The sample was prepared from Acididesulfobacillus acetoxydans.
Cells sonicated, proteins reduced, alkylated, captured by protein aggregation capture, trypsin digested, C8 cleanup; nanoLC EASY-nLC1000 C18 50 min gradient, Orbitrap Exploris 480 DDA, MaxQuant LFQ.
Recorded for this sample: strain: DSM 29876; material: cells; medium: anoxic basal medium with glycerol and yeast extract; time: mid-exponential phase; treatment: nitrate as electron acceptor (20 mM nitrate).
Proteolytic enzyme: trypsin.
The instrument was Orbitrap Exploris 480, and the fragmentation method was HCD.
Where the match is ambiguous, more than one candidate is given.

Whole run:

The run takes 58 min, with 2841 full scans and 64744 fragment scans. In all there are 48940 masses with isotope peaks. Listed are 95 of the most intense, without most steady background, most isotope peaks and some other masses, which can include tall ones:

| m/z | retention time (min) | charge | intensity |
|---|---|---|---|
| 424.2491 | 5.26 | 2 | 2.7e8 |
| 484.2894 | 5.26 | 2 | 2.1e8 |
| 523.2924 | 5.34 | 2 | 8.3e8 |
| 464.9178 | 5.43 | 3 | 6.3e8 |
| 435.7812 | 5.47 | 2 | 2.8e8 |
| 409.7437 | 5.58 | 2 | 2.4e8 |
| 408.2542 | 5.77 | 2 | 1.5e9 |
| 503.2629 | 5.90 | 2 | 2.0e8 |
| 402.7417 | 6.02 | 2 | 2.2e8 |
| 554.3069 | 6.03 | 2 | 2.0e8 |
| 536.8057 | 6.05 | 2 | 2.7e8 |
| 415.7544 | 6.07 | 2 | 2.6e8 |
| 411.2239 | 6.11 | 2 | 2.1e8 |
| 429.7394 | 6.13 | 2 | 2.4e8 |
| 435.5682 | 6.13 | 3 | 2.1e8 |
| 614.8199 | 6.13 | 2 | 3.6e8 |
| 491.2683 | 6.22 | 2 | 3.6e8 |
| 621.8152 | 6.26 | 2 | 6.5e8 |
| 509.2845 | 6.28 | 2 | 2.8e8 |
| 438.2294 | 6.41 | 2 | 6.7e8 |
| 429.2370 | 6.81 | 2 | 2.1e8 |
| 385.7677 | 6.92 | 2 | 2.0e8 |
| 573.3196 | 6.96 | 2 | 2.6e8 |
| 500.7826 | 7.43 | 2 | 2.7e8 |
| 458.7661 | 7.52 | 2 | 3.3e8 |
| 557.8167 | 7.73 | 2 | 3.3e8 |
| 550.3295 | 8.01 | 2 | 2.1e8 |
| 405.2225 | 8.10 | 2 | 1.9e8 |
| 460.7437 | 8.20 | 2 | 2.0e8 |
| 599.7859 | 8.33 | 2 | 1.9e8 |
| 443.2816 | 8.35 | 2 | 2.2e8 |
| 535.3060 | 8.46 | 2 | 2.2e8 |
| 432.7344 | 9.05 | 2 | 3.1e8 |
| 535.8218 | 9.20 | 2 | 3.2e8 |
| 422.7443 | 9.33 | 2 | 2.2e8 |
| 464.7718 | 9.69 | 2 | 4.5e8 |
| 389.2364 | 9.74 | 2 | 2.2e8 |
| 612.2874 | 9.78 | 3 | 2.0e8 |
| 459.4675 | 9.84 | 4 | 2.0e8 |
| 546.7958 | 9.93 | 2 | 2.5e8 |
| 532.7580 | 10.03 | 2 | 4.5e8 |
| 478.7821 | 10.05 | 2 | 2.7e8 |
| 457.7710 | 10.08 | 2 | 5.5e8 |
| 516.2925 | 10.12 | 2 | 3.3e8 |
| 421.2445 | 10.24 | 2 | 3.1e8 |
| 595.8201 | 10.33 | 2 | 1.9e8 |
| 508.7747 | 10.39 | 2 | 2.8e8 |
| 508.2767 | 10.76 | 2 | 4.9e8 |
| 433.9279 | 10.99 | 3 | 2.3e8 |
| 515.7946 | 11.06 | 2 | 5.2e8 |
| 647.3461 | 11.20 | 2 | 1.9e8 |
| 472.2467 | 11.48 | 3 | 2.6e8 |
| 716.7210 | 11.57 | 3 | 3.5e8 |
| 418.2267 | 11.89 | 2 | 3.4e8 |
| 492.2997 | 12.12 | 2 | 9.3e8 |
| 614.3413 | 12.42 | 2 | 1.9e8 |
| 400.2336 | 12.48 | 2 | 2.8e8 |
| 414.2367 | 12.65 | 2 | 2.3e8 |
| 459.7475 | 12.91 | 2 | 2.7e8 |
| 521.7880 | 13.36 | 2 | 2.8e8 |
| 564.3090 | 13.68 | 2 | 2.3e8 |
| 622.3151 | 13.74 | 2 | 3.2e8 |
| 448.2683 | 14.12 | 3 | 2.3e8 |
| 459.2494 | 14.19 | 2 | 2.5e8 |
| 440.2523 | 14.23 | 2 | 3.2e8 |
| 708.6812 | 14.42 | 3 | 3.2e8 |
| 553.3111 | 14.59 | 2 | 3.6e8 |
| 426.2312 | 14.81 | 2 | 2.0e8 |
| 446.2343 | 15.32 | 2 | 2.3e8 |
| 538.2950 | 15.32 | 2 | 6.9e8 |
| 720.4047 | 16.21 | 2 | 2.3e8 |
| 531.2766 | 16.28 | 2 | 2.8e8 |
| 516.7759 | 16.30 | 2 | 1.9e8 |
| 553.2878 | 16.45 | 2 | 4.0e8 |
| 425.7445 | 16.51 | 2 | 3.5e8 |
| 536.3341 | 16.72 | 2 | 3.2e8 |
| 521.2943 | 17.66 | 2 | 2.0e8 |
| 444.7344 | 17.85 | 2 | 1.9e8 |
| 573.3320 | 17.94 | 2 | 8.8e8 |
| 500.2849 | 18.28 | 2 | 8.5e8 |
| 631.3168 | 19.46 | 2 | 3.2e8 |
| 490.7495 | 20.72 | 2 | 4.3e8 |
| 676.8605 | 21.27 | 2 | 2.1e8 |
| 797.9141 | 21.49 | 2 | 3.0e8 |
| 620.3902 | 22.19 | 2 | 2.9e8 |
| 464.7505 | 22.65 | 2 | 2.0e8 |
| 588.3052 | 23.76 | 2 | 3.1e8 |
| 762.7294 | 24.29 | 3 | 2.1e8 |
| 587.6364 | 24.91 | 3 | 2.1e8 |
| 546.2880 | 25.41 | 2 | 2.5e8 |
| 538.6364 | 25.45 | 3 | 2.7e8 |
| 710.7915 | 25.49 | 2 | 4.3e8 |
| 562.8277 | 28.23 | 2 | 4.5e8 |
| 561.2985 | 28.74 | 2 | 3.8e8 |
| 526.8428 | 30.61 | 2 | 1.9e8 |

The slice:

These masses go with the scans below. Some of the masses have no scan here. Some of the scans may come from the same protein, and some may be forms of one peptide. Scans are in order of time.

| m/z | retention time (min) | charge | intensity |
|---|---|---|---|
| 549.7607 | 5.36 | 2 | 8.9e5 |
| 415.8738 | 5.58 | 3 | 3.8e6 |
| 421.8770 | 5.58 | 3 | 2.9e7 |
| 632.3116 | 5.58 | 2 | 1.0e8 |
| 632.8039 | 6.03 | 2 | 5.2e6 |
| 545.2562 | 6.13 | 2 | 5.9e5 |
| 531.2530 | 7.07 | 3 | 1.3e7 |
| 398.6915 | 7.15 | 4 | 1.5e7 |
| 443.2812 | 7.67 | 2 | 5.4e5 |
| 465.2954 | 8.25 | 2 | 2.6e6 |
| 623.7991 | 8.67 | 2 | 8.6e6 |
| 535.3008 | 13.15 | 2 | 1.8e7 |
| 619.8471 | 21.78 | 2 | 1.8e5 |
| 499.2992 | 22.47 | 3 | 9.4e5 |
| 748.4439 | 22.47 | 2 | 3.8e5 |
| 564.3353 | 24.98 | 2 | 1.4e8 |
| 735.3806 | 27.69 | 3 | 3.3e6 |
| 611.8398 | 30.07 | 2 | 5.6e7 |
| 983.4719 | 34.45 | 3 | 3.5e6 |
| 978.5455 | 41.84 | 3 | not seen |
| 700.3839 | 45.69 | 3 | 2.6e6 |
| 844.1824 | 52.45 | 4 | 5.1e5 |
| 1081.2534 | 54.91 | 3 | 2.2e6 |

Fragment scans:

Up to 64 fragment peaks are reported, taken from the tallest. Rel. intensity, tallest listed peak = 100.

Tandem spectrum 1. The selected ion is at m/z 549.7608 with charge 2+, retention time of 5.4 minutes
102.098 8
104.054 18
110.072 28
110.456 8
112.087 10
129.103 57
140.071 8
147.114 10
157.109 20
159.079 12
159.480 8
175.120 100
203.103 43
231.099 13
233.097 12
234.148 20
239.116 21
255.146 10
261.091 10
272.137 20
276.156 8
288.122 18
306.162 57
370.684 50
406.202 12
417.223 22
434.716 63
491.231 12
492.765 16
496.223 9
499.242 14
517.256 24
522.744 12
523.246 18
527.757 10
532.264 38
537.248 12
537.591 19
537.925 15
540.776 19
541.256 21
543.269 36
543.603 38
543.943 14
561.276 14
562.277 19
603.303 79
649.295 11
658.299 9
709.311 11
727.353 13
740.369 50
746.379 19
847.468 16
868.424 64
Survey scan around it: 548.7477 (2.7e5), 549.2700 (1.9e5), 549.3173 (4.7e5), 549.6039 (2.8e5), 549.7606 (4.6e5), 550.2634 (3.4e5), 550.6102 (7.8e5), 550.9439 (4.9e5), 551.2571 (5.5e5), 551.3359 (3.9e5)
Candidates, best first:
* TEGAHWQNR (99%)
Protein: Pyruvate kinase (DEACI_2592, A0A8S0WZE6)
Fragment annotation:
102.098 8 unassigned
104.054 18 unassigned
110.072 28 Imm-H
110.456 8 unassigned
112.087 10 Imm-R-NH3
129.103 57 unassigned
140.071 8 unassigned
147.114 10 unassigned
157.109 20 y1-H2O
159.079 12 unassigned
159.480 8 unassigned
175.120 100 y1
203.103 43 a2
231.099 13 b2
233.097 12 unassigned
234.148 20 unassigned
239.116 21 unassigned
255.146 10 unassigned
261.091 10 unassigned
272.137 20 y2-NH3
276.156 8 unassigned
288.122 18 b3
306.162 57 unassigned
370.684 50 y5²⁺
406.202 12 y6²⁺
417.223 22 y3
434.716 63 y7²⁺
491.231 12 unassigned
492.765 16 unassigned
496.223 9 b5
499.242 14 y8²⁺
517.256 24 unassigned
522.744 12 unassigned
523.246 18 int. AHWQ
527.757 10 unassigned
532.264 38 unassigned
537.248 12 unassigned
537.591 19 unassigned
537.925 15 unassigned
540.776 19 unassigned
541.256 21 prec-NH3²⁺
543.269 36 unassigned
543.603 38 unassigned
543.943 14 unassigned
561.276 14 unassigned
562.277 19 unassigned
603.303 79 y4
649.295 11 unassigned
658.299 9 unassigned
709.311 11 unassigned
727.353 13 unassigned
740.369 50 y5
746.379 19 unassigned
847.468 16 unassigned
868.424 64 y7

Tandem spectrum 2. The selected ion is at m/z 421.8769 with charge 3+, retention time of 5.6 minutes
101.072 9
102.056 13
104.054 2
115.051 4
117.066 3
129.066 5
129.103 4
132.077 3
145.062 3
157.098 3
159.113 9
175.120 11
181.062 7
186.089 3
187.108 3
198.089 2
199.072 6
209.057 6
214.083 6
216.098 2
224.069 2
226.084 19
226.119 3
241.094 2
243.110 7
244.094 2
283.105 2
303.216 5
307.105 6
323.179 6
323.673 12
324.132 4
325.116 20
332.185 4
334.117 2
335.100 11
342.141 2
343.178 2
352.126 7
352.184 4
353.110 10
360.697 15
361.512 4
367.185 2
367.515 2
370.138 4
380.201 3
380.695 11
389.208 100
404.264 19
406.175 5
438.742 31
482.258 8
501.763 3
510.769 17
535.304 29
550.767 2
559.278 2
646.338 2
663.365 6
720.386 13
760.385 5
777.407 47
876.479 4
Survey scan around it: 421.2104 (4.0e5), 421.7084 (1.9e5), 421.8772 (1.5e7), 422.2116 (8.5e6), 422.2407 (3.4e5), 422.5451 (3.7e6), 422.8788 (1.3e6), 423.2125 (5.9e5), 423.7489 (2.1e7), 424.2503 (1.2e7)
Candidates, best first:
* ENGSVGGQMTKR (99%)
Protein: Small, acid-soluble spore proteins, alpha/beta type (DEACI_2463, A0A8S0WPA8)
Fragment annotation:
101.072 9 Imm-Q
102.056 13 a1
104.054 2 Imm-M
115.051 4 int. GG
117.066 3 int. GS-CO
129.066 5 unassigned
129.103 4 int. VG-CO
132.077 3 unassigned
145.062 3 int. GS
157.098 3 int. VG
159.113 9 int. SV-CO
175.120 11 y1
181.062 7 unassigned
186.089 3 int. GQ
187.108 3 int. SV
198.089 2 unassigned
199.072 6 unassigned
209.057 6 unassigned
214.083 6 unassigned
216.098 2 a2
224.069 2 unassigned
226.084 19 b2-H2O
226.119 3 unassigned
241.094 2 unassigned
243.110 7 int. GGQ
244.094 2 b2
283.105 2 b3-H2O
303.216 5 y2
307.105 6 unassigned
323.179 6 y5-H2O²⁺
323.673 12 y5-NH3²⁺
324.132 4 unassigned
325.116 20 unassigned
332.185 4 y5²⁺
334.117 2 unassigned
335.100 11 unassigned
342.141 2 unassigned
343.178 2 unassigned
352.126 7 unassigned
352.184 4 y6-NH3²⁺
353.110 10 unassigned
360.697 15 y6²⁺
361.512 4 unassigned
367.185 2 unassigned
367.515 2 unassigned
370.138 4 b4-H2O
380.201 3 y7-H2O²⁺
380.695 11 y7-NH3²⁺
389.208 100 y7²⁺
404.264 19 y3
406.175 5 unassigned
438.742 31 y8²⁺
482.258 8 y9²⁺
501.763 3 y10-H2O²⁺
510.769 17 y10²⁺
535.304 29 y4
550.767 2 unassigned
559.278 2 y11-NH3²⁺
646.338 2 y5-NH3
663.365 6 y5
720.386 13 y6
760.385 5 y7-NH3
777.407 47 y7
876.479 4 y8

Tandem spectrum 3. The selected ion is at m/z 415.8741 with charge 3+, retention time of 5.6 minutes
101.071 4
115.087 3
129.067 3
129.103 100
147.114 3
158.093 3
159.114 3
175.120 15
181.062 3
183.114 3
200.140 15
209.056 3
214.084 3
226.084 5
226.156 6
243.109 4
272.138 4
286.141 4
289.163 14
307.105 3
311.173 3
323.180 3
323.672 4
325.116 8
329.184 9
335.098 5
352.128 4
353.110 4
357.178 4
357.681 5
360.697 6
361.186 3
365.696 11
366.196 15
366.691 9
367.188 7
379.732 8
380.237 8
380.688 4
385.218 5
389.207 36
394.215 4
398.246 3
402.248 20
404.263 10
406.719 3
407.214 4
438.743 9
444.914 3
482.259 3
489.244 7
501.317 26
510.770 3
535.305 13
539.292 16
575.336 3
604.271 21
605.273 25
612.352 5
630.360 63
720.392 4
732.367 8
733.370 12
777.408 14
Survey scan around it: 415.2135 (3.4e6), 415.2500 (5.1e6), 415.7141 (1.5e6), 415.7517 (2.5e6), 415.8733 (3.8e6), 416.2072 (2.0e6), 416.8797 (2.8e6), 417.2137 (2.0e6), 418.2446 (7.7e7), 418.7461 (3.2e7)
Against scan 2, the neutral mass is about 18.01 Da lighter. The peaks in common include scan 2's y4, y6, y6²⁺, y7, y7²⁺, y8²⁺, y9²⁺ and y10²⁺. Shifted by that mass: scan 2's b2 to 226.08.
Candidates, best first:
* (-18.01)-ENGSVGGQMTKR (70%)
* another sequence or form (30%)
Protein: Small, acid-soluble spore proteins, alpha/beta type (DEACI_2463, A0A8S0WPA8), if the peptide is right
Fragment annotation:
101.071 4 Imm-Q
115.087 3 unassigned
129.067 3 unassigned
129.103 100 unassigned
147.114 3 unassigned
158.093 3 y1-NH3
159.114 3 unassigned
175.120 15 y1
181.062 3 unassigned
183.114 3 unassigned
200.140 15 unassigned
209.056 3 b2-NH3
214.084 3 unassigned
226.084 5 b2
226.156 6 unassigned
243.109 4 int. GGQ
272.138 4 unassigned
286.141 4 unassigned
289.163 14 unassigned
307.105 3 unassigned
311.173 3 unassigned
323.180 3 y5-H2O²⁺
323.672 4 y5-NH3²⁺
325.116 8 unassigned
329.184 9 unassigned
335.098 5 unassigned
352.128 4 b4-H2O
353.110 4 b4-NH3
357.178 4 unassigned
357.681 5 unassigned
360.697 6 y6²⁺
361.186 3 unassigned
365.696 11 unassigned
366.196 15 unassigned
366.691 9 unassigned
367.188 7 unassigned
379.732 8 unassigned
380.237 8 unassigned
380.688 4 unassigned
385.218 5 unassigned
389.207 36 y7²⁺
394.215 4 unassigned
398.246 3 unassigned
402.248 20 unassigned
404.263 10 y3
406.719 3 unassigned
407.214 4 unassigned
438.743 9 y8²⁺
444.914 3 unassigned
482.259 3 y9²⁺
489.244 7 unassigned
501.317 26 unassigned
510.770 3 y10²⁺
535.305 13 y4
539.292 16 unassigned
575.336 3 unassigned
604.271 21 unassigned
605.273 25 unassigned
612.352 5 unassigned
630.360 63 unassigned
720.392 4 y6
732.367 8 unassigned
733.370 12 unassigned
777.408 14 y7

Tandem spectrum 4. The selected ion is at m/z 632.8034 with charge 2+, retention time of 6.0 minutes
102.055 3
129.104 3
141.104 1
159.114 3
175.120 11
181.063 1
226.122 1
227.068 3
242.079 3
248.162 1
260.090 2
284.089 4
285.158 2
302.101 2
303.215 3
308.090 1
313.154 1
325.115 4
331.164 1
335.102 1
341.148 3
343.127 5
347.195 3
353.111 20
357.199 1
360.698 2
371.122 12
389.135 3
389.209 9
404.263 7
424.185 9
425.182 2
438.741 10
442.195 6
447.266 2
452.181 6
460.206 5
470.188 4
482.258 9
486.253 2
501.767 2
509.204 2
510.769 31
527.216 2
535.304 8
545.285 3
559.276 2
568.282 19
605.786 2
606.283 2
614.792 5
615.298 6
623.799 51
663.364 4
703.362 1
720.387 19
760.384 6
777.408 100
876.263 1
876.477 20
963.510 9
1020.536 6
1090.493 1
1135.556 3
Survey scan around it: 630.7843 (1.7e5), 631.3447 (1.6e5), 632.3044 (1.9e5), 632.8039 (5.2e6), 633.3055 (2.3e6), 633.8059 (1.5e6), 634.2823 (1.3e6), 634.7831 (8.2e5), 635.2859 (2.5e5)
Against scan 2, this peptide measures about 0.98 Da heavier. Shared peaks include scan 2's y6, y6²⁺, y7, y7²⁺, y8, y8²⁺, y9²⁺ and y10²⁺.
Candidates, best first:
* EN(+0.98)GSVGGQMTKR (99%)
Protein: Small, acid-soluble spore proteins, alpha/beta type (DEACI_2463, A0A8S0WPA8)
Fragment annotation:
102.055 3 a1
129.104 3 unassigned
141.104 1 unassigned
159.114 3 unassigned
175.120 11 y1
181.063 1 unassigned
226.122 1 unassigned
227.068 3 b2-H2O
242.079 3 int. N(+0.98)GS-H2O
248.162 1 unassigned
260.090 2 int. N(+0.98)GS
284.089 4 b3-H2O
285.158 2 unassigned
302.101 2 b3
303.215 3 y2
308.090 1 unassigned
313.154 1 unassigned
325.115 4 unassigned
331.164 1 unassigned
335.102 1 unassigned
341.148 3 unassigned
343.127 5 unassigned
347.195 3 unassigned
353.111 20 unassigned
357.199 1 unassigned
360.698 2 y6²⁺
371.122 12 b4-H2O
389.135 3 b4
389.209 9 y7²⁺
404.263 7 y3
424.185 9 unassigned
425.182 2 unassigned
438.741 10 y8²⁺
442.195 6 unassigned
447.266 2 unassigned
452.181 6 unassigned
460.206 5 unassigned
470.188 4 b5-H2O
482.258 9 y9²⁺
486.253 2 unassigned
501.767 2 y10-H2O²⁺
509.204 2 unassigned
510.769 31 y10²⁺
527.216 2 b6-H2O
535.304 8 y4
545.285 3 unassigned
559.276 2 y11-H2O²⁺
568.282 19 y11²⁺
605.786 2 unassigned
606.283 2 unassigned
614.792 5 unassigned
615.298 6 unassigned
623.799 51 prec-H2O²⁺
663.364 4 y5
703.362 1 y6-NH3
720.387 19 y6
760.384 6 y7-NH3
777.408 100 y7
876.263 1 unassigned
876.477 20 y8
963.510 9 y9
1020.536 6 y10
1090.493 1 b11
1135.556 3 y11

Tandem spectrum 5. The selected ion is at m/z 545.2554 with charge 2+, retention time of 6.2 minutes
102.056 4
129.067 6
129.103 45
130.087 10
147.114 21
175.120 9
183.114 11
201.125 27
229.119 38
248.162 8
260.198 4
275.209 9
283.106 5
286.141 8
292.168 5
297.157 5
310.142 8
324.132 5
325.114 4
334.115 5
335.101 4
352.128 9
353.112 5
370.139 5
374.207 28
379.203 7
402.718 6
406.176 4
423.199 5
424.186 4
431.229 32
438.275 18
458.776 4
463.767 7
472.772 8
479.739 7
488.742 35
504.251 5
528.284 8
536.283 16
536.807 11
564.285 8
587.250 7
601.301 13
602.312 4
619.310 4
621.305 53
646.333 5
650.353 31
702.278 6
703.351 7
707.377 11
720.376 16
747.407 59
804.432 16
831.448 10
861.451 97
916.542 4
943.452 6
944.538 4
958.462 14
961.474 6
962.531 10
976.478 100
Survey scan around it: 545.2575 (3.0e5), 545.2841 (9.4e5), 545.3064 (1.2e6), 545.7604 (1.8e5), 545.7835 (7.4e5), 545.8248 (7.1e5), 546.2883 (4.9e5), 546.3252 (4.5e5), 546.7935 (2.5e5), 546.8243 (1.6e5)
Candidates, best first:
* (-18.01)-ENGSVGGQMTK (70%)
* another sequence or form (30%)
Protein: Small, acid-soluble spore proteins, alpha/beta type (DEACI_2463, A0A8S0WPA8), if the peptide is right
Fragment annotation:
102.056 4 Imm-E
129.067 6 unassigned
129.103 45 y1-H2O
130.087 10 y1-NH3
147.114 21 y1
175.120 9 unassigned
183.114 11 unassigned
201.125 27 unassigned
229.119 38 unassigned
248.162 8 y2
260.198 4 unassigned
275.209 9 unassigned
283.106 5 b3
286.141 8 unassigned
292.168 5 unassigned
297.157 5 unassigned
310.142 8 unassigned
324.132 5 unassigned
325.114 4 unassigned
334.115 5 unassigned
335.101 4 unassigned
352.128 9 b4-H2O
353.112 5 b4-NH3
370.139 5 b4
374.207 28 unassigned
379.203 7 y3
402.718 6 unassigned
406.176 4 unassigned
423.199 5 unassigned
424.186 4 unassigned
431.229 32 unassigned
438.275 18 unassigned
458.776 4 unassigned
463.767 7 unassigned
472.772 8 unassigned
479.739 7 unassigned
488.742 35 unassigned
504.251 5 unassigned
528.284 8 unassigned
536.283 16 unassigned
536.807 11 unassigned
564.285 8 y5
587.250 7 unassigned
601.301 13 unassigned
602.312 4 unassigned
619.310 4 unassigned
621.305 53 y6
646.333 5 unassigned
650.353 31 unassigned
702.278 6 unassigned
703.351 7 y7-NH3
707.377 11 unassigned
720.376 16 y7
747.407 59 unassigned
804.432 16 unassigned
831.448 10 unassigned
861.451 97 unassigned
916.542 4 unassigned
943.452 6 unassigned
944.538 4 unassigned
958.462 14 unassigned
961.474 6 unassigned
962.531 10 unassigned
976.478 100 unassigned

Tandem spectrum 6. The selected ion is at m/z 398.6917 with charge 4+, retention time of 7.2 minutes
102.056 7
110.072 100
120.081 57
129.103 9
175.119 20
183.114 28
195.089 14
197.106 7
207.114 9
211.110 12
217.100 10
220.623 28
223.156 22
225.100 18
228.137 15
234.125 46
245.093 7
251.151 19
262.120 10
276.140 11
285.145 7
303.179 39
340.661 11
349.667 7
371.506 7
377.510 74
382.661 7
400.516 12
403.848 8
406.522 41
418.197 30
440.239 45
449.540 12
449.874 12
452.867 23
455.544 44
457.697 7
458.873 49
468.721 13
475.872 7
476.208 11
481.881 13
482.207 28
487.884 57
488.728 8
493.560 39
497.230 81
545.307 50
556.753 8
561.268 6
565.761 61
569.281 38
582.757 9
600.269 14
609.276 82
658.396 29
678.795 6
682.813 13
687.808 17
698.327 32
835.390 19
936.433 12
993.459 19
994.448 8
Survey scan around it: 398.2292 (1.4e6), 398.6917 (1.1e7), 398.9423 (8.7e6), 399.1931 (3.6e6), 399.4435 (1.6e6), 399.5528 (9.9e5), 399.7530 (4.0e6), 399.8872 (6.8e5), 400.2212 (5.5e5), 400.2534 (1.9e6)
Candidates, best first:
* LNFSHGTHEEHGAR (99%)
Protein: Pyruvate kinase (DEACI_2592, A0A8S0WZE6)
Fragment annotation:
102.056 7 Imm-E
110.072 100 Imm-H
120.081 57 Imm-F
129.103 9 unassigned
175.119 20 y1
183.114 28 unassigned
195.089 14 int. HG
197.106 7 int. SH-CO
207.114 9 unassigned
211.110 12 b2-NH3
217.100 10 unassigned
220.623 28 y4²⁺
223.156 22 unassigned
225.100 18 int. SH
228.137 15 b2
234.125 46 int. NF-CO
245.093 7 unassigned
251.151 19 unassigned
262.120 10 int. NF
276.140 11 y5-H2O²⁺
285.145 7 y5²⁺
303.179 39 y3
340.661 11 y6-H2O²⁺
349.667 7 y6²⁺
371.506 7 unassigned
377.510 74 y10³⁺
382.661 7 unassigned
400.516 12 unassigned
403.848 8 unassigned
406.522 41 y11³⁺
418.197 30 y7²⁺
440.239 45 y4
449.540 12 b12³⁺
449.874 12 b12³⁺+i
452.867 23 unassigned
455.544 44 y12³⁺
457.697 7 unassigned
458.873 49 unassigned
468.721 13 y8²⁺
475.872 7 unassigned
476.208 11 unassigned
481.881 13 unassigned
482.207 28 unassigned
487.884 57 unassigned
488.728 8 unassigned
493.560 39 y13³⁺
497.230 81 y9²⁺
545.307 50 unassigned
556.753 8 y10-H2O²⁺
561.268 6 unassigned
565.761 61 y10²⁺
569.281 38 y5
582.757 9 unassigned
600.269 14 y11-H2O²⁺
609.276 82 y11²⁺
658.396 29 unassigned
678.795 6 unassigned
682.813 13 y12²⁺
687.808 17 unassigned
698.327 32 y6
835.390 19 y7
936.433 12 y8
993.459 19 y9
994.448 8 unassigned

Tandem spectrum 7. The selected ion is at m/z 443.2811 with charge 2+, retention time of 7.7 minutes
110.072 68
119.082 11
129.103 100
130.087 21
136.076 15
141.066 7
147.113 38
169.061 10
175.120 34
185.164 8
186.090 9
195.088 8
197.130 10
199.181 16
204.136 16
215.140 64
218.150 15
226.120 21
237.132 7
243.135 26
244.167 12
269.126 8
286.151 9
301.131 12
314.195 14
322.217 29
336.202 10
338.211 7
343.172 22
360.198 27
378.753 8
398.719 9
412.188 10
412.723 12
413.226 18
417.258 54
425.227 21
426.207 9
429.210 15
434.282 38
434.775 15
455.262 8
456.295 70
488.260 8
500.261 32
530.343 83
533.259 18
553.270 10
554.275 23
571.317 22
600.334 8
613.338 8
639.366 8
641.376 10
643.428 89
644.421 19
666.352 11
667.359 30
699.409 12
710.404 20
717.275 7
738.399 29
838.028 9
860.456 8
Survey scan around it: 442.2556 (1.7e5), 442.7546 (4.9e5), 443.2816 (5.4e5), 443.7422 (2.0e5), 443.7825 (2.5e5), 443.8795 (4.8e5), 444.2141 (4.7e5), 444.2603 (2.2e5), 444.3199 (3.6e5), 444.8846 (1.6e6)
Candidates, best first:
* EIIIKNR (95%)
Protein: Phosphocarrier protein HPr (DEACI_2011, A0A8S0XYL3)
Fragment annotation:
110.072 68 unassigned
119.082 11 unassigned
129.103 100 unassigned
130.087 21 unassigned
136.076 15 unassigned
141.066 7 unassigned
147.113 38 unassigned
169.061 10 unassigned
175.120 34 y1
185.164 8 unassigned
186.090 9 unassigned
195.088 8 unassigned
197.130 10 unassigned
199.181 16 unassigned
204.136 16 unassigned
215.140 64 a2
218.150 15 unassigned
226.120 21 unassigned
237.132 7 unassigned
243.135 26 b2
244.167 12 unassigned
269.126 8 unassigned
286.151 9 unassigned
301.131 12 unassigned
314.195 14 unassigned
322.217 29 y5²⁺
336.202 10 unassigned
338.211 7 b3-H2O
343.172 22 unassigned
360.198 27 unassigned
378.753 8 unassigned
398.719 9 unassigned
412.188 10 unassigned
412.723 12 unassigned
413.226 18 unassigned
417.258 54 y3
425.227 21 unassigned
426.207 9 unassigned
429.210 15 unassigned
434.282 38 unassigned
434.775 15 unassigned
455.262 8 unassigned
456.295 70 unassigned
488.260 8 unassigned
500.261 32 unassigned
530.343 83 y4
533.259 18 unassigned
553.270 10 unassigned
554.275 23 unassigned
571.317 22 unassigned
600.334 8 unassigned
613.338 8 unassigned
639.366 8 unassigned
641.376 10 unassigned
643.428 89 y5
644.421 19 unassigned
666.352 11 unassigned
667.359 30 unassigned
699.409 12 unassigned
710.404 20 unassigned
717.275 7 unassigned
738.399 29 unassigned
838.028 9 unassigned
860.456 8 unassigned

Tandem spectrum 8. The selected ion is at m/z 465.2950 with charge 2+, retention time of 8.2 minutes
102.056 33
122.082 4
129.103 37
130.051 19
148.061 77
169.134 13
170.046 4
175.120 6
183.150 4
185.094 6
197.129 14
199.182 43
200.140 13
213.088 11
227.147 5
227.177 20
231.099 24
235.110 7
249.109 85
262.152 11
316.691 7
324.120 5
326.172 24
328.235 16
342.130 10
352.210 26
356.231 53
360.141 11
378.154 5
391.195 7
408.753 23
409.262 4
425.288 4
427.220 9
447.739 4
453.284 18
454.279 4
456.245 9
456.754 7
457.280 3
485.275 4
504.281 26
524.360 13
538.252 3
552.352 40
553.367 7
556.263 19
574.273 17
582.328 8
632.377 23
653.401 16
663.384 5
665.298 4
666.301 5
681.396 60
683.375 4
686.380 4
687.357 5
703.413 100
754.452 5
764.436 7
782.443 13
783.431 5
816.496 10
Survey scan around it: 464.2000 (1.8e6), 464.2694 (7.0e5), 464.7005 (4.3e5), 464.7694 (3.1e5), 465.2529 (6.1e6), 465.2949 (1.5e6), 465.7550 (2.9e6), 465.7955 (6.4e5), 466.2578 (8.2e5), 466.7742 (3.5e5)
Candidates, best first:
* IIAKIESR (99%)
Protein: Pyruvate kinase (DEACI_2592, A0A8S0WZE6)
Fragment annotation:
102.056 33 Imm-E
122.082 4 unassigned
129.103 37 unassigned
130.051 19 unassigned
148.061 77 unassigned
169.134 13 unassigned
170.046 4 unassigned
175.120 6 y1
183.150 4 unassigned
185.094 6 unassigned
197.129 14 unassigned
199.182 43 a2
200.140 13 unassigned
213.088 11 unassigned
227.147 5 unassigned
227.177 20 b2
231.099 24 unassigned
235.110 7 unassigned
249.109 85 unassigned
262.152 11 y2
316.691 7 y5²⁺
324.120 5 unassigned
326.172 24 unassigned
328.235 16 unassigned
342.130 10 unassigned
352.210 26 y6²⁺
356.231 53 unassigned
360.141 11 unassigned
378.154 5 unassigned
391.195 7 y3
408.753 23 y7²⁺
409.262 4 unassigned
425.288 4 unassigned
427.220 9 unassigned
447.739 4 unassigned
453.284 18 unassigned
454.279 4 unassigned
456.245 9 unassigned
456.754 7 unassigned
457.280 3 unassigned
485.275 4 unassigned
504.281 26 y4
524.360 13 unassigned
538.252 3 unassigned
552.352 40 unassigned
553.367 7 unassigned
556.263 19 unassigned
574.273 17 unassigned
582.328 8 unassigned
632.377 23 y5
653.401 16 unassigned
663.384 5 unassigned
665.298 4 unassigned
666.301 5 unassigned
681.396 60 unassigned
683.375 4 unassigned
686.380 4 y6-NH3
687.357 5 unassigned
703.413 100 y6
754.452 5 unassigned
764.436 7 unassigned
782.443 13 unassigned
783.431 5 unassigned
816.496 10 y7
Likely also present: KAGVPVETE (2+), giving y1 148.06, b2 200.14, y2 249.11, b4 356.23, y3 378.15, b5 453.28, b6 552.35, y5 574.27, b7 681.40, b8 782.44

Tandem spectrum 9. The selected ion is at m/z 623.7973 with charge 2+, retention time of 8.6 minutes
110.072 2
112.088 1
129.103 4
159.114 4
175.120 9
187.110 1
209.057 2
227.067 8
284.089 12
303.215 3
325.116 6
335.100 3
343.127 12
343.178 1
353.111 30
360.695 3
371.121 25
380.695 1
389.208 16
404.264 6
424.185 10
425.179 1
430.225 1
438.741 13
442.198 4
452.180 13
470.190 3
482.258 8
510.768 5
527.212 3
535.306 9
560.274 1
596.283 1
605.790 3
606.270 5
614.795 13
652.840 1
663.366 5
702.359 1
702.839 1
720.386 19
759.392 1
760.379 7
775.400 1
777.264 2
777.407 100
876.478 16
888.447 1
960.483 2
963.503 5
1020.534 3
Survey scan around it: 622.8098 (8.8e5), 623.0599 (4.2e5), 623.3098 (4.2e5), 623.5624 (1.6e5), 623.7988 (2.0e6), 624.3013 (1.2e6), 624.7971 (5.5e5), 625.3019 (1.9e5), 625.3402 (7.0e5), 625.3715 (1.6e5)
Against scan 2, this peptide measures about 17.03 Da lighter. The peaks in common include that scan's y6, y6²⁺, y7, y7²⁺, y8, y8²⁺, y9²⁺ and y10²⁺. Moved by the same mass: scan 2's b2 to 227.07.
Candidates, best first:
* EN(-17.03)GSVGGQMTKR (75%)
* another sequence or form (25%)
Protein: Small, acid-soluble spore proteins, alpha/beta type (DEACI_2463, A0A8S0WPA8), if the peptide is right
Fragment annotation:
110.072 2 unassigned
112.088 1 Imm-R-NH3
129.103 4 unassigned
159.114 4 int. SV-CO
175.120 9 y1
187.110 1 int. SV
209.057 2 b2-H2O
227.067 8 b2
284.089 12 b3
303.215 3 y2
325.116 6 unassigned
335.100 3 unassigned
343.127 12 a4
343.178 1 unassigned
353.111 30 b4-H2O
360.695 3 y6²⁺
371.121 25 b4
380.695 1 y7-NH3²⁺
389.208 16 y7²⁺
404.264 6 y3
424.185 10 unassigned
425.179 1 unassigned
430.225 1 y8-NH3²⁺
438.741 13 y8²⁺
442.198 4 a5
452.180 13 b5-H2O
470.190 3 b5
482.258 8 y9²⁺
510.768 5 y10²⁺
527.212 3 b6
535.306 9 y4
560.274 1 unassigned
596.283 1 unassigned
605.790 3 unassigned
606.270 5 unassigned
614.795 13 prec-H2O²⁺
652.840 1 unassigned
663.366 5 y5
702.359 1 unassigned
702.839 1 unassigned
720.386 19 y6
759.392 1 y7-H2O
760.379 7 y7-NH3
775.400 1 unassigned
777.264 2 unassigned
777.407 100 y7
876.478 16 y8
888.447 1 unassigned
960.483 2 unassigned
963.503 5 y9
1020.534 3 y10

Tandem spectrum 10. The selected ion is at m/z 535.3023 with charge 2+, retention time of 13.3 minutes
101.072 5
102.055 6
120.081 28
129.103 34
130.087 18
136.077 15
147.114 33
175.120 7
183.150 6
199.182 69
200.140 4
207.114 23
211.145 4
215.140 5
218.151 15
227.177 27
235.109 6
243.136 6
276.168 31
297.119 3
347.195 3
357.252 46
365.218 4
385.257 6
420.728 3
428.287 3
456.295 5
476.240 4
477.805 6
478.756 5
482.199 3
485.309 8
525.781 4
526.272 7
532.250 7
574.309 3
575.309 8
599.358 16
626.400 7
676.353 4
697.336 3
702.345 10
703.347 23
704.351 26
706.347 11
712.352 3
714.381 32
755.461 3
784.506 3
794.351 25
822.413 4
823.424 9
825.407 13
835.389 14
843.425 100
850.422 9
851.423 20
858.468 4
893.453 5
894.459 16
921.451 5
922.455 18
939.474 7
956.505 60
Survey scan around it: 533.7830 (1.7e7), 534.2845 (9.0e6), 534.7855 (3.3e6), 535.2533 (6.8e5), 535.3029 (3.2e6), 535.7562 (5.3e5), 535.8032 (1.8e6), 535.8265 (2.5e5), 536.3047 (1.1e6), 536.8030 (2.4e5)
Candidates, best first:
* ILEDNGAPIK (99%)
Protein: Pyruvate kinase (DEACI_2592, A0A8S0WZE6)
Fragment annotation:
101.072 5 unassigned
102.055 6 Imm-E
120.081 28 unassigned
129.103 34 y1-H2O
130.087 18 y1-NH3
136.077 15 unassigned
147.114 33 y1
175.120 7 unassigned
183.150 6 int. PI-CO
199.182 69 a2
200.140 4 unassigned
207.114 23 unassigned
211.145 4 int. PI
215.140 5 int. LE-CO
218.151 15 unassigned
227.177 27 b2
235.109 6 unassigned
243.136 6 int. LE
276.168 31 unassigned
297.119 3 unassigned
347.195 3 unassigned
357.252 46 y3
365.218 4 unassigned
385.257 6 unassigned
420.728 3 unassigned
428.287 3 y4
456.295 5 unassigned
476.240 4 unassigned
477.805 6 unassigned
478.756 5 y9²⁺
482.199 3 unassigned
485.309 8 y5
525.781 4 unassigned
526.272 7 unassigned
532.250 7 unassigned
574.309 3 unassigned
575.309 8 unassigned
599.358 16 y6
626.400 7 unassigned
676.353 4 unassigned
697.336 3 unassigned
702.345 10 unassigned
703.347 23 unassigned
704.351 26 unassigned
706.347 11 unassigned
712.352 3 unassigned
714.381 32 y7
755.461 3 unassigned
784.506 3 unassigned
794.351 25 unassigned
822.413 4 unassigned
823.424 9 unassigned
825.407 13 y8-H2O
835.389 14 unassigned
843.425 100 y8
850.422 9 unassigned
851.423 20 unassigned
858.468 4 unassigned
893.453 5 unassigned
894.459 16 unassigned
921.451 5 unassigned
922.455 18 unassigned
939.474 7 y9-NH3
956.505 60 y9
Likely also present: AYEMVEEAK (2+), giving y2 218.15, b2 235.11, y3 347.20, y4 476.24, y5 575.31, y6 706.35, y7 835.39

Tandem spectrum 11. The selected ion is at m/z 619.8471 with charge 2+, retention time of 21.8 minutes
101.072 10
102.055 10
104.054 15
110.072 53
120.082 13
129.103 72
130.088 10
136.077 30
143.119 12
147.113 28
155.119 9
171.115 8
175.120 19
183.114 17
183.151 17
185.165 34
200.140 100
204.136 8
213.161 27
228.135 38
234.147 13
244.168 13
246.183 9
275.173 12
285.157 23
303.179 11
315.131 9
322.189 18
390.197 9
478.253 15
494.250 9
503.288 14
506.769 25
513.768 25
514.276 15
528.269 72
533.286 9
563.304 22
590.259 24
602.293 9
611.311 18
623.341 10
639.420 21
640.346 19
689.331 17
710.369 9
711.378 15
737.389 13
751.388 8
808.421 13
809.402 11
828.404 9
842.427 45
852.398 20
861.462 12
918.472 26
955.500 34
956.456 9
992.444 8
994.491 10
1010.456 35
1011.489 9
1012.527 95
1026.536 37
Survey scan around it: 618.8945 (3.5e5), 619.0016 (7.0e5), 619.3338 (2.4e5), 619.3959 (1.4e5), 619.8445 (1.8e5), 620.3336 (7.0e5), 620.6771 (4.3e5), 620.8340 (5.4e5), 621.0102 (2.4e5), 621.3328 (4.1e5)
Candidates, best first:
* LVAFAKDFAEK (99%)
Protein: Phosphocarrier protein HPr (DEACI_2011, A0A8S0XYL3)
Fragment annotation:
101.072 10 unassigned
102.055 10 Imm-E
104.054 15 unassigned
110.072 53 unassigned
120.082 13 Imm-F
129.103 72 y1-H2O
130.088 10 y1-NH3
136.077 30 unassigned
143.119 12 unassigned
147.113 28 y1
155.119 9 unassigned
171.115 8 unassigned
175.120 19 unassigned
183.114 17 unassigned
183.151 17 unassigned
185.165 34 a2
200.140 100 unassigned
204.136 8 unassigned
213.161 27 b2
228.135 38 unassigned
234.147 13 unassigned
244.168 13 unassigned
246.183 9 unassigned
275.173 12 unassigned
285.157 23 unassigned
303.179 11 unassigned
315.131 9 unassigned
322.189 18 unassigned
390.197 9 unassigned
478.253 15 y8²⁺
494.250 9 unassigned
503.288 14 unassigned
506.769 25 unassigned
513.768 25 y9²⁺
514.276 15 unassigned
528.269 72 unassigned
533.286 9 unassigned
563.304 22 y10²⁺
590.259 24 unassigned
602.293 9 unassigned
611.311 18 unassigned
623.341 10 unassigned
639.420 21 unassigned
640.346 19 unassigned
689.331 17 unassigned
710.369 9 unassigned
711.378 15 unassigned
737.389 13 y6
751.388 8 unassigned
808.421 13 y7
809.402 11 unassigned
828.404 9 unassigned
842.427 45 unassigned
852.398 20 unassigned
861.462 12 unassigned
918.472 26 unassigned
955.500 34 y8
956.456 9 unassigned
992.444 8 unassigned
994.491 10 unassigned
1010.456 35 unassigned
1011.489 9 unassigned
1012.527 95 unassigned
1026.536 37 y9
Likely also present: NIGIMAHIDAGK (2+), giving y2 204.14, b2 228.14, y3 275.17, b3 285.16, y5 503.29, y6 640.35, y8 842.43, y10 1012.53

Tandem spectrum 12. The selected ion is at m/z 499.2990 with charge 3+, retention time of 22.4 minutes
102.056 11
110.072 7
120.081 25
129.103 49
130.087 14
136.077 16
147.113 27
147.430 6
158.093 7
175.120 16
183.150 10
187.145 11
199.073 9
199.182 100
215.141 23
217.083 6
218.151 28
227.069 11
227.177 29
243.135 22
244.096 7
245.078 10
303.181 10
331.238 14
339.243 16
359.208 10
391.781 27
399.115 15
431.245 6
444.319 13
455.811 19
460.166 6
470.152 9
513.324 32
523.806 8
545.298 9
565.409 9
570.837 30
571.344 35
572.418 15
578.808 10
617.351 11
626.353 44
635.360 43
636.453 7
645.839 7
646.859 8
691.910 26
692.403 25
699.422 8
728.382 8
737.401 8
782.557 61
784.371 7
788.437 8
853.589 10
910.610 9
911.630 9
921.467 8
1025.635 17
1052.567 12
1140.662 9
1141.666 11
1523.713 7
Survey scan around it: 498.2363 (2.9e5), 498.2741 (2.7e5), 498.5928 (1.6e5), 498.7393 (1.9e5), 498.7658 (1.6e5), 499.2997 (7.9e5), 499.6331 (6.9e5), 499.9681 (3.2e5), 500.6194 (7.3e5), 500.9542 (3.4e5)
Compared with scan 10, the neutral mass is about 426.29 Da heavier. Shared peaks include scan 10's b2 and y1. Shifted by that mass, divided by the ion's charge: scan 10's y6 to 1025.64 (y10 here), y7 to 1140.66 (y11 here), y9²⁺ to 691.91 (y13²⁺ here).
Candidates, best first:
* ILEDN(+0.98)GAPIKIIAK (99%)
Protein: Pyruvate kinase (DEACI_2592, A0A8S0WZE6)
Fragment annotation:
102.056 11 Imm-E
110.072 7 unassigned
120.081 25 unassigned
129.103 49 y1-H2O
130.087 14 y1-NH3
136.077 16 unassigned
147.113 27 y1
147.430 6 unassigned
158.093 7 unassigned
175.120 16 unassigned
183.150 10 unassigned
187.145 11 unassigned
199.073 9 unassigned
199.182 100 a2
215.141 23 int. LE-CO
217.083 6 int. ED-CO
218.151 28 y2
227.069 11 int. ED-H2O
227.177 29 b2
243.135 22 int. LE
244.096 7 int. N(+0.98)GA
245.078 10 int. ED
303.181 10 unassigned
331.238 14 y3
339.243 16 int. PIK
359.208 10 unassigned
391.781 27 y7²⁺
399.115 15 unassigned
431.245 6 unassigned
444.319 13 y4
455.811 19 y9²⁺
460.166 6 unassigned
470.152 9 unassigned
513.324 32 y10²⁺
523.806 8 unassigned
545.298 9 unassigned
565.409 9 int. PIKII
570.837 30 y11²⁺
571.344 35 y11²⁺+i
572.418 15 y5
578.808 10 unassigned
617.351 11 unassigned
626.353 44 y12-H2O²⁺
635.360 43 y12²⁺
636.453 7 unassigned
645.839 7 unassigned
646.859 8 unassigned
691.910 26 y13²⁺
692.403 25 unassigned
699.422 8 unassigned
728.382 8 unassigned
737.401 8 unassigned
782.557 61 y7
784.371 7 unassigned
788.437 8 unassigned
853.589 10 y8
910.610 9 y9
911.630 9 unassigned
921.467 8 unassigned
1025.635 17 y10
1052.567 12 b10
1140.662 9 y11
1141.666 11 y11+i
1523.713 7 unassigned

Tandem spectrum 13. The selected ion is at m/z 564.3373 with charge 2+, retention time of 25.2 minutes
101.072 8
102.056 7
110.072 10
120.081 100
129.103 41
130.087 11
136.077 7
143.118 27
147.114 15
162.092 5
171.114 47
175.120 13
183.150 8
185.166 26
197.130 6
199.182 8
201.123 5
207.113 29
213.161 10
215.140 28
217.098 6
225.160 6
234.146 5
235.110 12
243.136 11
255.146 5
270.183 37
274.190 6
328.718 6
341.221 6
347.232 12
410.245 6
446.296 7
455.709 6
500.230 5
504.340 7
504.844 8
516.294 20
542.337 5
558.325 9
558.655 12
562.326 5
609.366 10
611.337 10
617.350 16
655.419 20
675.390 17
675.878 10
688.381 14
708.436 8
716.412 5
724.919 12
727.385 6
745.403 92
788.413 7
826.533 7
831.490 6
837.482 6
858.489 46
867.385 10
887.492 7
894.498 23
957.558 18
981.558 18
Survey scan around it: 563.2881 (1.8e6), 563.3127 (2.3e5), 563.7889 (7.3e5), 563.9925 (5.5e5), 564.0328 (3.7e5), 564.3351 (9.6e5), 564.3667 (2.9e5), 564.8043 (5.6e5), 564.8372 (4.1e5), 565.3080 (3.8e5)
Candidates, best first:
* AVVLGATPFPR (99%)
Protein: Pyruvate kinase (DEACI_2592, A0A8S0WZE6)
Fragment annotation:
101.072 8 unassigned
102.056 7 unassigned
110.072 10 unassigned
120.081 100 Imm-F
129.103 41 unassigned
130.087 11 unassigned
136.077 7 unassigned
143.118 27 a2
147.114 15 unassigned
162.092 5 unassigned
171.114 47 b2
175.120 13 y1
183.150 8 unassigned
185.166 26 int. VL-CO
197.130 6 unassigned
199.182 8 unassigned
201.123 5 unassigned
207.113 29 unassigned
213.161 10 int. VL
215.140 28 unassigned
217.098 6 unassigned
225.160 6 unassigned
234.146 5 unassigned
235.110 12 unassigned
243.136 11 unassigned
255.146 5 y2-NH3
270.183 37 b3
274.190 6 unassigned
328.718 6 unassigned
341.221 6 int. VLGA
347.232 12 unassigned
410.245 6 unassigned
446.296 7 unassigned
455.709 6 unassigned
500.230 5 unassigned
504.340 7 unassigned
504.844 8 unassigned
516.294 20 y4
542.337 5 unassigned
558.325 9 unassigned
558.655 12 unassigned
562.326 5 unassigned
609.366 10 unassigned
611.337 10 unassigned
617.350 16 y5
655.419 20 unassigned
675.390 17 unassigned
675.878 10 unassigned
688.381 14 y6
708.436 8 unassigned
716.412 5 unassigned
724.919 12 unassigned
727.385 6 unassigned
745.403 92 y7
788.413 7 unassigned
826.533 7 unassigned
831.490 6 unassigned
837.482 6 unassigned
858.489 46 y8
867.385 10 unassigned
887.492 7 unassigned
894.498 23 unassigned
957.558 18 y9
981.558 18 unassigned
Likely also present: FSGEVYVLSK (2+), giving y1 147.11, y2 234.15, b2 235.11, y3 347.23, y5 609.37, y6 708.44, y7 837.48, y8 894.50

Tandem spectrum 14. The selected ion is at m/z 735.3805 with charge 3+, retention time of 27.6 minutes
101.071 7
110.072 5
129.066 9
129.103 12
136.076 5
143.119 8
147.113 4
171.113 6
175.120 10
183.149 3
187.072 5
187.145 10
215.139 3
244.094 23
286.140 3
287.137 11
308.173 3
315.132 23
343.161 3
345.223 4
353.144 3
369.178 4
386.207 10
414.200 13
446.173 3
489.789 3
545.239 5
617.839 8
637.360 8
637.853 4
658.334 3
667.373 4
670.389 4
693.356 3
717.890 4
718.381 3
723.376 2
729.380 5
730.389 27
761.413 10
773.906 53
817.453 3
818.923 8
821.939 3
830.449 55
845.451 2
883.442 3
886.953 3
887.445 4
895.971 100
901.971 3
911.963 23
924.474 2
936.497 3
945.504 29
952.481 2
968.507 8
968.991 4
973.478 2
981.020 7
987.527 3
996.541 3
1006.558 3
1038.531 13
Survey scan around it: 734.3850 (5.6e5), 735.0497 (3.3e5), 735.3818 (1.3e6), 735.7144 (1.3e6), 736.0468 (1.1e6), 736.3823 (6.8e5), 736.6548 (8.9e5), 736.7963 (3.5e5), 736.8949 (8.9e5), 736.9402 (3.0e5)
Candidates, best first:
* GADAVMLSGETAAGRFPVEAVR (99%)
Protein: Pyruvate kinase (DEACI_2592, A0A8S0WZE6)
Fragment annotation:
101.071 7 a2
110.072 5 unassigned
129.066 9 b2
129.103 12 unassigned
136.076 5 unassigned
143.119 8 int. AV-CO
147.113 4 unassigned
171.113 6 int. AV
175.120 10 y1
183.149 3 unassigned
187.072 5 int. AD
187.145 10 unassigned
215.139 3 unassigned
244.094 23 b3
286.140 3 int. DAV
287.137 11 a4
308.173 3 unassigned
315.132 23 b4
343.161 3 unassigned
345.223 4 y3
353.144 3 unassigned
369.178 4 unassigned
386.207 10 a5
414.200 13 b5
446.173 3 unassigned
489.789 3 unassigned
545.239 5 b6
617.839 8 unassigned
637.360 8 y12²⁺
637.853 4 unassigned
658.334 3 b7
667.373 4 unassigned
670.389 4 y6
693.356 3 unassigned
717.890 4 unassigned
718.381 3 unassigned
723.376 2 unassigned
729.380 5 prec-H2O³⁺
730.389 27 y14²⁺
761.413 10 unassigned
773.906 53 y15²⁺
817.453 3 y7
818.923 8 unassigned
821.939 3 y16-NH3²⁺
830.449 55 y16²⁺
845.451 2 unassigned
883.442 3 unassigned
886.953 3 y17-H2O²⁺
887.445 4 y17-NH3²⁺
895.971 100 y17²⁺
901.971 3 unassigned
911.963 23 unassigned
924.474 2 unassigned
936.497 3 y18-H2O²⁺
945.504 29 y18²⁺
952.481 2 unassigned
968.507 8 unassigned
968.991 4 unassigned
973.478 2 unassigned
981.020 7 y19²⁺
987.527 3 unassigned
996.541 3 unassigned
1006.558 3 unassigned
1038.531 13 y20²⁺

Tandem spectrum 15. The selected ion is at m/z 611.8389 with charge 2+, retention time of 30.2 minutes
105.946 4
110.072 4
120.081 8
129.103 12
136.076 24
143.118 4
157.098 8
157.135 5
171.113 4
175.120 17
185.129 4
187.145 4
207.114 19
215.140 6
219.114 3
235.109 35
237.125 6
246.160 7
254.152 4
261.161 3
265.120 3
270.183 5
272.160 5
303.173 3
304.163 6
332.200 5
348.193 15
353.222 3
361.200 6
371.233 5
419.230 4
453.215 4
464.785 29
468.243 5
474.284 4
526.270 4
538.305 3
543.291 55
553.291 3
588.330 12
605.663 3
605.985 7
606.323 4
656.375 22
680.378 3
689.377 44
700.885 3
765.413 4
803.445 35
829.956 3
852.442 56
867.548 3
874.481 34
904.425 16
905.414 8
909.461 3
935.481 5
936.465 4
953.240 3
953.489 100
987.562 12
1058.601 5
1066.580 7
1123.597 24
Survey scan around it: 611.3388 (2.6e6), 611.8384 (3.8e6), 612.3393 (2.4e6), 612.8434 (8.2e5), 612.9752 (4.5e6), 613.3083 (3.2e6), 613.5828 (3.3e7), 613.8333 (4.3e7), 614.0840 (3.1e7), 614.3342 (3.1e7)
Candidates, best first:
* VGITYTNLWR (99%)
Protein: Pyruvate kinase (DEACI_2592, A0A8S0WZE6)
Fragment annotation:
105.946 4 unassigned
110.072 4 unassigned
120.081 8 unassigned
129.103 12 a2
136.076 24 Imm-Y
143.118 4 int. GI-CO
157.098 8 b2
157.135 5 unassigned
171.113 4 int. GI
175.120 17 y1
185.129 4 unassigned
187.145 4 int. IT-CO
207.114 19 unassigned
215.140 6 int. IT
219.114 3 unassigned
235.109 35 unassigned
237.125 6 int. TY-CO
246.160 7 unassigned
254.152 4 int. GIT-H2O
261.161 3 unassigned
265.120 3 int. TY
270.183 5 b3
272.160 5 int. GIT
303.173 3 unassigned
304.163 6 unassigned
332.200 5 unassigned
348.193 15 unassigned
353.222 3 b4-H2O
361.200 6 y2
371.233 5 b4
419.230 4 unassigned
453.215 4 unassigned
464.785 29 unassigned
468.243 5 y7-H2O²⁺
474.284 4 y3
526.270 4 unassigned
538.305 3 unassigned
543.291 55 unassigned
553.291 3 y9-H2O²⁺
588.330 12 y4
605.663 3 unassigned
605.985 7 unassigned
606.323 4 unassigned
656.375 22 unassigned
680.378 3 unassigned
689.377 44 y5
700.885 3 unassigned
765.413 4 unassigned
803.445 35 unassigned
829.956 3 unassigned
852.442 56 y6
867.548 3 unassigned
874.481 34 unassigned
904.425 16 unassigned
905.414 8 unassigned
909.461 3 unassigned
935.481 5 y7-H2O
936.465 4 y7-NH3
953.240 3 unassigned
953.489 100 y7
987.562 12 unassigned
1058.601 5 unassigned
1066.580 7 y8
1123.597 24 y9
Likely also present: YALAFIPAEAR (2+), giving b2 235.11, y2 246.16, b3 348.19, b4 419.23, y5 543.29, y6 656.38, y7 803.45, y8 874.48, y9 987.56, y10 1058.60

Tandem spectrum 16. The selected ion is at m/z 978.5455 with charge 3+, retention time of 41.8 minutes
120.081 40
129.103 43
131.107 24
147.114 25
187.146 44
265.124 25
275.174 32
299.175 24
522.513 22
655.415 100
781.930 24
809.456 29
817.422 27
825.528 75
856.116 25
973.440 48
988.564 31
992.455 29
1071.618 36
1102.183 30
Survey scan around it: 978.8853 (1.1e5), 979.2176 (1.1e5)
Candidates, best first:
* AGAVVVEEGGLTSHAAIAALQYGIPAIVGAK (60%)
* another sequence or form (40%)
Protein: Pyruvate kinase (DEACI_2592, A0A8S0WZE6), if the peptide is right
Fragment annotation:
120.081 40 unassigned
129.103 43 y1-H2O
131.107 24 unassigned
147.114 25 y1
187.146 44 unassigned
265.124 25 unassigned
275.174 32 y3
299.175 24 b4
522.513 22 unassigned
655.415 100 y7
781.930 24 b17²⁺
809.456 29 unassigned
817.422 27 b18²⁺
825.528 75 y9
856.116 25 unassigned
973.440 48 unassigned
988.564 31 y10
992.455 29 unassigned
1071.618 36 unassigned
1102.183 30 unassigned

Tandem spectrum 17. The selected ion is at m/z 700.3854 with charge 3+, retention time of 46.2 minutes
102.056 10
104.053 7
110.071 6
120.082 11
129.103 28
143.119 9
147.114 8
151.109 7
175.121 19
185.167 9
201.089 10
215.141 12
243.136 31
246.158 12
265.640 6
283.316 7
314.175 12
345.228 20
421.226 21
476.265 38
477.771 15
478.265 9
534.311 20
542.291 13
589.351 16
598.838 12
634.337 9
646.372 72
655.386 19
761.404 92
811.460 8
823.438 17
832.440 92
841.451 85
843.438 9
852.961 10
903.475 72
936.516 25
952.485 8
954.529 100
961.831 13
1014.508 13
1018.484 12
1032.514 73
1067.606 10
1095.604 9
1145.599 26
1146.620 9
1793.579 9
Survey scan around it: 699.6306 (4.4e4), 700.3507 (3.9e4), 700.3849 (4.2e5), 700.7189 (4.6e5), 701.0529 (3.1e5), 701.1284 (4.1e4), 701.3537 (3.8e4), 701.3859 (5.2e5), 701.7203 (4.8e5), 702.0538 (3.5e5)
Candidates, best first:
* EGIKNLDAILEAADGLMVAR (99%)
Protein: Pyruvate kinase (DEACI_2592, A0A8S0WZE6)
Fragment annotation:
102.056 10 a1
104.053 7 Imm-M
110.071 6 unassigned
120.082 11 unassigned
129.103 28 unassigned
143.119 9 unassigned
147.114 8 unassigned
151.109 7 unassigned
175.121 19 y1
185.167 9 unassigned
201.089 10 int. EA
215.141 12 int. LE-CO
243.136 31 int. LE
246.158 12 y2
265.640 6 unassigned
283.316 7 unassigned
314.175 12 int. LEA
345.228 20 y3
421.226 21 b8²⁺
476.265 38 y4
477.771 15 b9²⁺
478.265 9 unassigned
534.311 20 b10²⁺
542.291 13 b5
589.351 16 y5
598.838 12 b11²⁺
634.337 9 b12²⁺
646.372 72 y6
655.386 19 b6
761.404 92 y7
811.460 8 unassigned
823.438 17 b8-H2O
832.440 92 y8
841.451 85 b8
843.438 9 unassigned
852.961 10 unassigned
903.475 72 y9
936.516 25 b9-H2O
952.485 8 unassigned
954.529 100 b9
961.831 13 unassigned
1014.508 13 y10-H2O
1018.484 12 unassigned
1032.514 73 y10
1067.606 10 b10
1095.604 9 unassigned
1145.599 26 y11
1146.620 9 unassigned
1793.579 9 unassigned

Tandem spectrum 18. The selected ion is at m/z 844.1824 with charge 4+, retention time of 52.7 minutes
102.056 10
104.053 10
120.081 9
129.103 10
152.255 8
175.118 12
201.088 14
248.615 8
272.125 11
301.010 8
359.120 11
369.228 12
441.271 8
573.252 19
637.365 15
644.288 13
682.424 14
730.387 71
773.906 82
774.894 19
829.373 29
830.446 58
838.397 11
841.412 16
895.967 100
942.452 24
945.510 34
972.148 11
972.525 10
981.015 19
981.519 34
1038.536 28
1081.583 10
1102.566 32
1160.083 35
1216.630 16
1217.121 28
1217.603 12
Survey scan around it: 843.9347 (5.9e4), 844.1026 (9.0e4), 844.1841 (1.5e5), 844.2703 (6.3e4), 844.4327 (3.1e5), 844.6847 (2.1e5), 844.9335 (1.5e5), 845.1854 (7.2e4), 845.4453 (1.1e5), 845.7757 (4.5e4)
Relative to scan 14, the neutral mass is about 1169.58 Da heavier. The peaks in common include scan 14's y12²⁺, y14²⁺, y15²⁺, y16²⁺, y17²⁺, y18²⁺, y19²⁺ and y20²⁺.
Candidates, best first:
* AEASDVANAILDGADAVMLSGETAAGRFPVEAVR (99%)
Protein: Pyruvate kinase (DEACI_2592, A0A8S0WZE6)
Fragment annotation:
102.056 10 Imm-E
104.053 10 Imm-M
120.081 9 Imm-F
129.103 10 unassigned
152.255 8 unassigned
175.118 12 y1
201.088 14 b2
248.615 8 unassigned
272.125 11 b3
301.010 8 unassigned
359.120 11 int. DGAD
369.228 12 unassigned
441.271 8 unassigned
573.252 19 b6
637.365 15 y12²⁺
644.288 13 b7
682.424 14 unassigned
730.387 71 y14²⁺
773.906 82 y15²⁺
774.894 19 unassigned
829.373 29 b9
830.446 58 y16²⁺
838.397 11 unassigned
841.412 16 unassigned
895.967 100 y17²⁺
942.452 24 b10
945.510 34 y18²⁺
972.148 11 unassigned
972.525 10 unassigned
981.015 19 y19²⁺
981.519 34 y19²⁺+i
1038.536 28 y20²⁺
1081.583 10 unassigned
1102.566 32 y22²⁺
1160.083 35 y23²⁺
1216.630 16 y24²⁺
1217.121 28 y24²⁺+i
1217.603 12 unassigned

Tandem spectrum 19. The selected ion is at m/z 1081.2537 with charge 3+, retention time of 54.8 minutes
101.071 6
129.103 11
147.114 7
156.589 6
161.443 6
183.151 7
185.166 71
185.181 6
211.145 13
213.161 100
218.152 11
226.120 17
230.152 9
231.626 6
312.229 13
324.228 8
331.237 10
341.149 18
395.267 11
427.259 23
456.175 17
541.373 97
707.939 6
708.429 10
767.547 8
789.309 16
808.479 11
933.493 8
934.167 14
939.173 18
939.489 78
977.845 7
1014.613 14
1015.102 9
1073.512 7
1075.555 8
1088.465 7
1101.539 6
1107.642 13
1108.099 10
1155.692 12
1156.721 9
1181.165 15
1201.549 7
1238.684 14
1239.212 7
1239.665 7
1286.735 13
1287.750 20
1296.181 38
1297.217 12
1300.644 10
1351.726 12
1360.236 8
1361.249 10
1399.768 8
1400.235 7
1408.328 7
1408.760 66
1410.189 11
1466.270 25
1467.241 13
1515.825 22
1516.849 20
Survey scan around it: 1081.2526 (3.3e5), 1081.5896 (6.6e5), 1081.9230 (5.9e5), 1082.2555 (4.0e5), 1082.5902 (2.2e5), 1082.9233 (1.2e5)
Candidates, best first:
* LVVDPQDDFADGEILVTKMTDATLIPLIAK (90%)
Protein: Pyruvate kinase (DEACI_2592, A0A8S0WZE6)
Fragment annotation:
101.071 6 Imm-Q
129.103 11 y1-H2O
147.114 7 y1
156.589 6 unassigned
161.443 6 unassigned
183.151 7 unassigned
185.166 71 a2
185.181 6 unassigned
211.145 13 unassigned
213.161 100 b2
218.152 11 y2
226.120 17 unassigned
230.152 9 unassigned
231.626 6 unassigned
312.229 13 b3
324.228 8 int. LIP
331.237 10 y3
341.149 18 int. DPQ
395.267 11 int. PLIA
427.259 23 b4
456.175 17 int. DPQD
541.373 97 y5
707.939 6 unassigned
708.429 10 unassigned
767.547 8 y7
789.309 16 unassigned
808.479 11 unassigned
933.493 8 unassigned
934.167 14 unassigned
939.173 18 unassigned
939.489 78 unassigned
977.845 7 unassigned
1014.613 14 unassigned
1015.102 9 unassigned
1073.512 7 unassigned
1075.555 8 unassigned
1088.465 7 unassigned
1101.539 6 unassigned
1107.642 13 unassigned
1108.099 10 unassigned
1155.692 12 unassigned
1156.721 9 unassigned
1181.165 15 unassigned
1201.549 7 unassigned
1238.684 14 unassigned
1239.212 7 unassigned
1239.665 7 unassigned
1286.735 13 y12
1287.750 20 unassigned
1296.181 38 unassigned
1297.217 12 unassigned
1300.644 10 unassigned
1351.726 12 unassigned
1360.236 8 unassigned
1361.249 10 unassigned
1399.768 8 unassigned
1400.235 7 unassigned
1408.328 7 unassigned
1408.760 66 unassigned
1410.189 11 unassigned
1466.270 25 unassigned
1467.241 13 unassigned
1515.825 22 unassigned
1516.849 20 unassigned

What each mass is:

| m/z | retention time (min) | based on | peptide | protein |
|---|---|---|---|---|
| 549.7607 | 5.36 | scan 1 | TEGAHWQNR | Pyruvate kinase (A0A8S0WZE6) |
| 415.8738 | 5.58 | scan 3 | (-18.01)-ENGSVGGQMTKR (uncertain) | Small, acid-soluble spore proteins, alpha/beta type (A0A8S0WPA8), if the peptide is right |
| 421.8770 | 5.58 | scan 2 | ENGSVGGQMTKR | Small, acid-soluble spore proteins, alpha/beta type (A0A8S0WPA8) |
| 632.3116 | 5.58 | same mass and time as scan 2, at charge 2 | ENGSVGGQMTKR | Small, acid-soluble spore proteins, alpha/beta type (A0A8S0WPA8) |
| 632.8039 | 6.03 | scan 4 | EN(+0.98)GSVGGQMTKR | Small, acid-soluble spore proteins, alpha/beta type (A0A8S0WPA8) |
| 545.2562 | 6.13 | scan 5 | (-18.01)-ENGSVGGQMTK (uncertain) | Small, acid-soluble spore proteins, alpha/beta type (A0A8S0WPA8), if the peptide is right |
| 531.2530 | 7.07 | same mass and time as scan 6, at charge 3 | LNFSHGTHEEHGAR | Pyruvate kinase (A0A8S0WZE6) |
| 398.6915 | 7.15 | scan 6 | LNFSHGTHEEHGAR | Pyruvate kinase (A0A8S0WZE6) |
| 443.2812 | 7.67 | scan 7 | EIIIKNR | Phosphocarrier protein HPr (A0A8S0XYL3) |
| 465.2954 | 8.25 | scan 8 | IIAKIESR | Pyruvate kinase (A0A8S0WZE6) |
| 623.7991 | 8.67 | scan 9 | EN(-17.03)GSVGGQMTKR (uncertain) | Small, acid-soluble spore proteins, alpha/beta type (A0A8S0WPA8), if the peptide is right |
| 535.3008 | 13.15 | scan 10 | ILEDNGAPIK | Pyruvate kinase (A0A8S0WZE6) |
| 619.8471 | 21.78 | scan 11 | LVAFAKDFAEK | Phosphocarrier protein HPr (A0A8S0XYL3) |
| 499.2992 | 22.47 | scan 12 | ILEDN(+0.98)GAPIKIIAK | Pyruvate kinase (A0A8S0WZE6) |
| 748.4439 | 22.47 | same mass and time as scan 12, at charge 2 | ILEDN(+0.98)GAPIKIIAK | Pyruvate kinase (A0A8S0WZE6) |
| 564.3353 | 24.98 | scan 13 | AVVLGATPFPR | Pyruvate kinase (A0A8S0WZE6) |
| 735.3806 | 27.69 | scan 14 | GADAVMLSGETAAGRFPVEAVR | Pyruvate kinase (A0A8S0WZE6) |
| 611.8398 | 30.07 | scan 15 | VGITYTNLWR | Pyruvate kinase (A0A8S0WZE6) |
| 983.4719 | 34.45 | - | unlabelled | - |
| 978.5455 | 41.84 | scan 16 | AGAVVVEEGGLTSHAAIAALQYGIPAIVGAK (uncertain) | Pyruvate kinase (A0A8S0WZE6), if the peptide is right |
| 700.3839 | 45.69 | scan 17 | EGIKNLDAILEAADGLMVAR | Pyruvate kinase (A0A8S0WZE6) |
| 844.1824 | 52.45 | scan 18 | AEASDVANAILDGADAVMLSGETAAGRFPVEAVR | Pyruvate kinase (A0A8S0WZE6) |
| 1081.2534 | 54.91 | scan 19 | LVVDPQDDFADGEILVTKMTDATLIPLIAK | Pyruvate kinase (A0A8S0WZE6) |

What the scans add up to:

- Scans 1, 6, 8, 10, 12, 13, 14, 15, 17, 18 and 19: 11 peptides of Pyruvate kinase (DEACI_2592, A0A8S0WZE6). These scans cover residues 33-46, 105-114, 205-242, 291-324, 333-341, 390-400 and 488-517 of its 577 residues. Scan 16 may belong here too.
- Scans 7 and 11: 2 peptides of Phosphocarrier protein HPr (DEACI_2011, A0A8S0XYL3). These scans cover residues 4-10 and 21-31 of its 89 residues.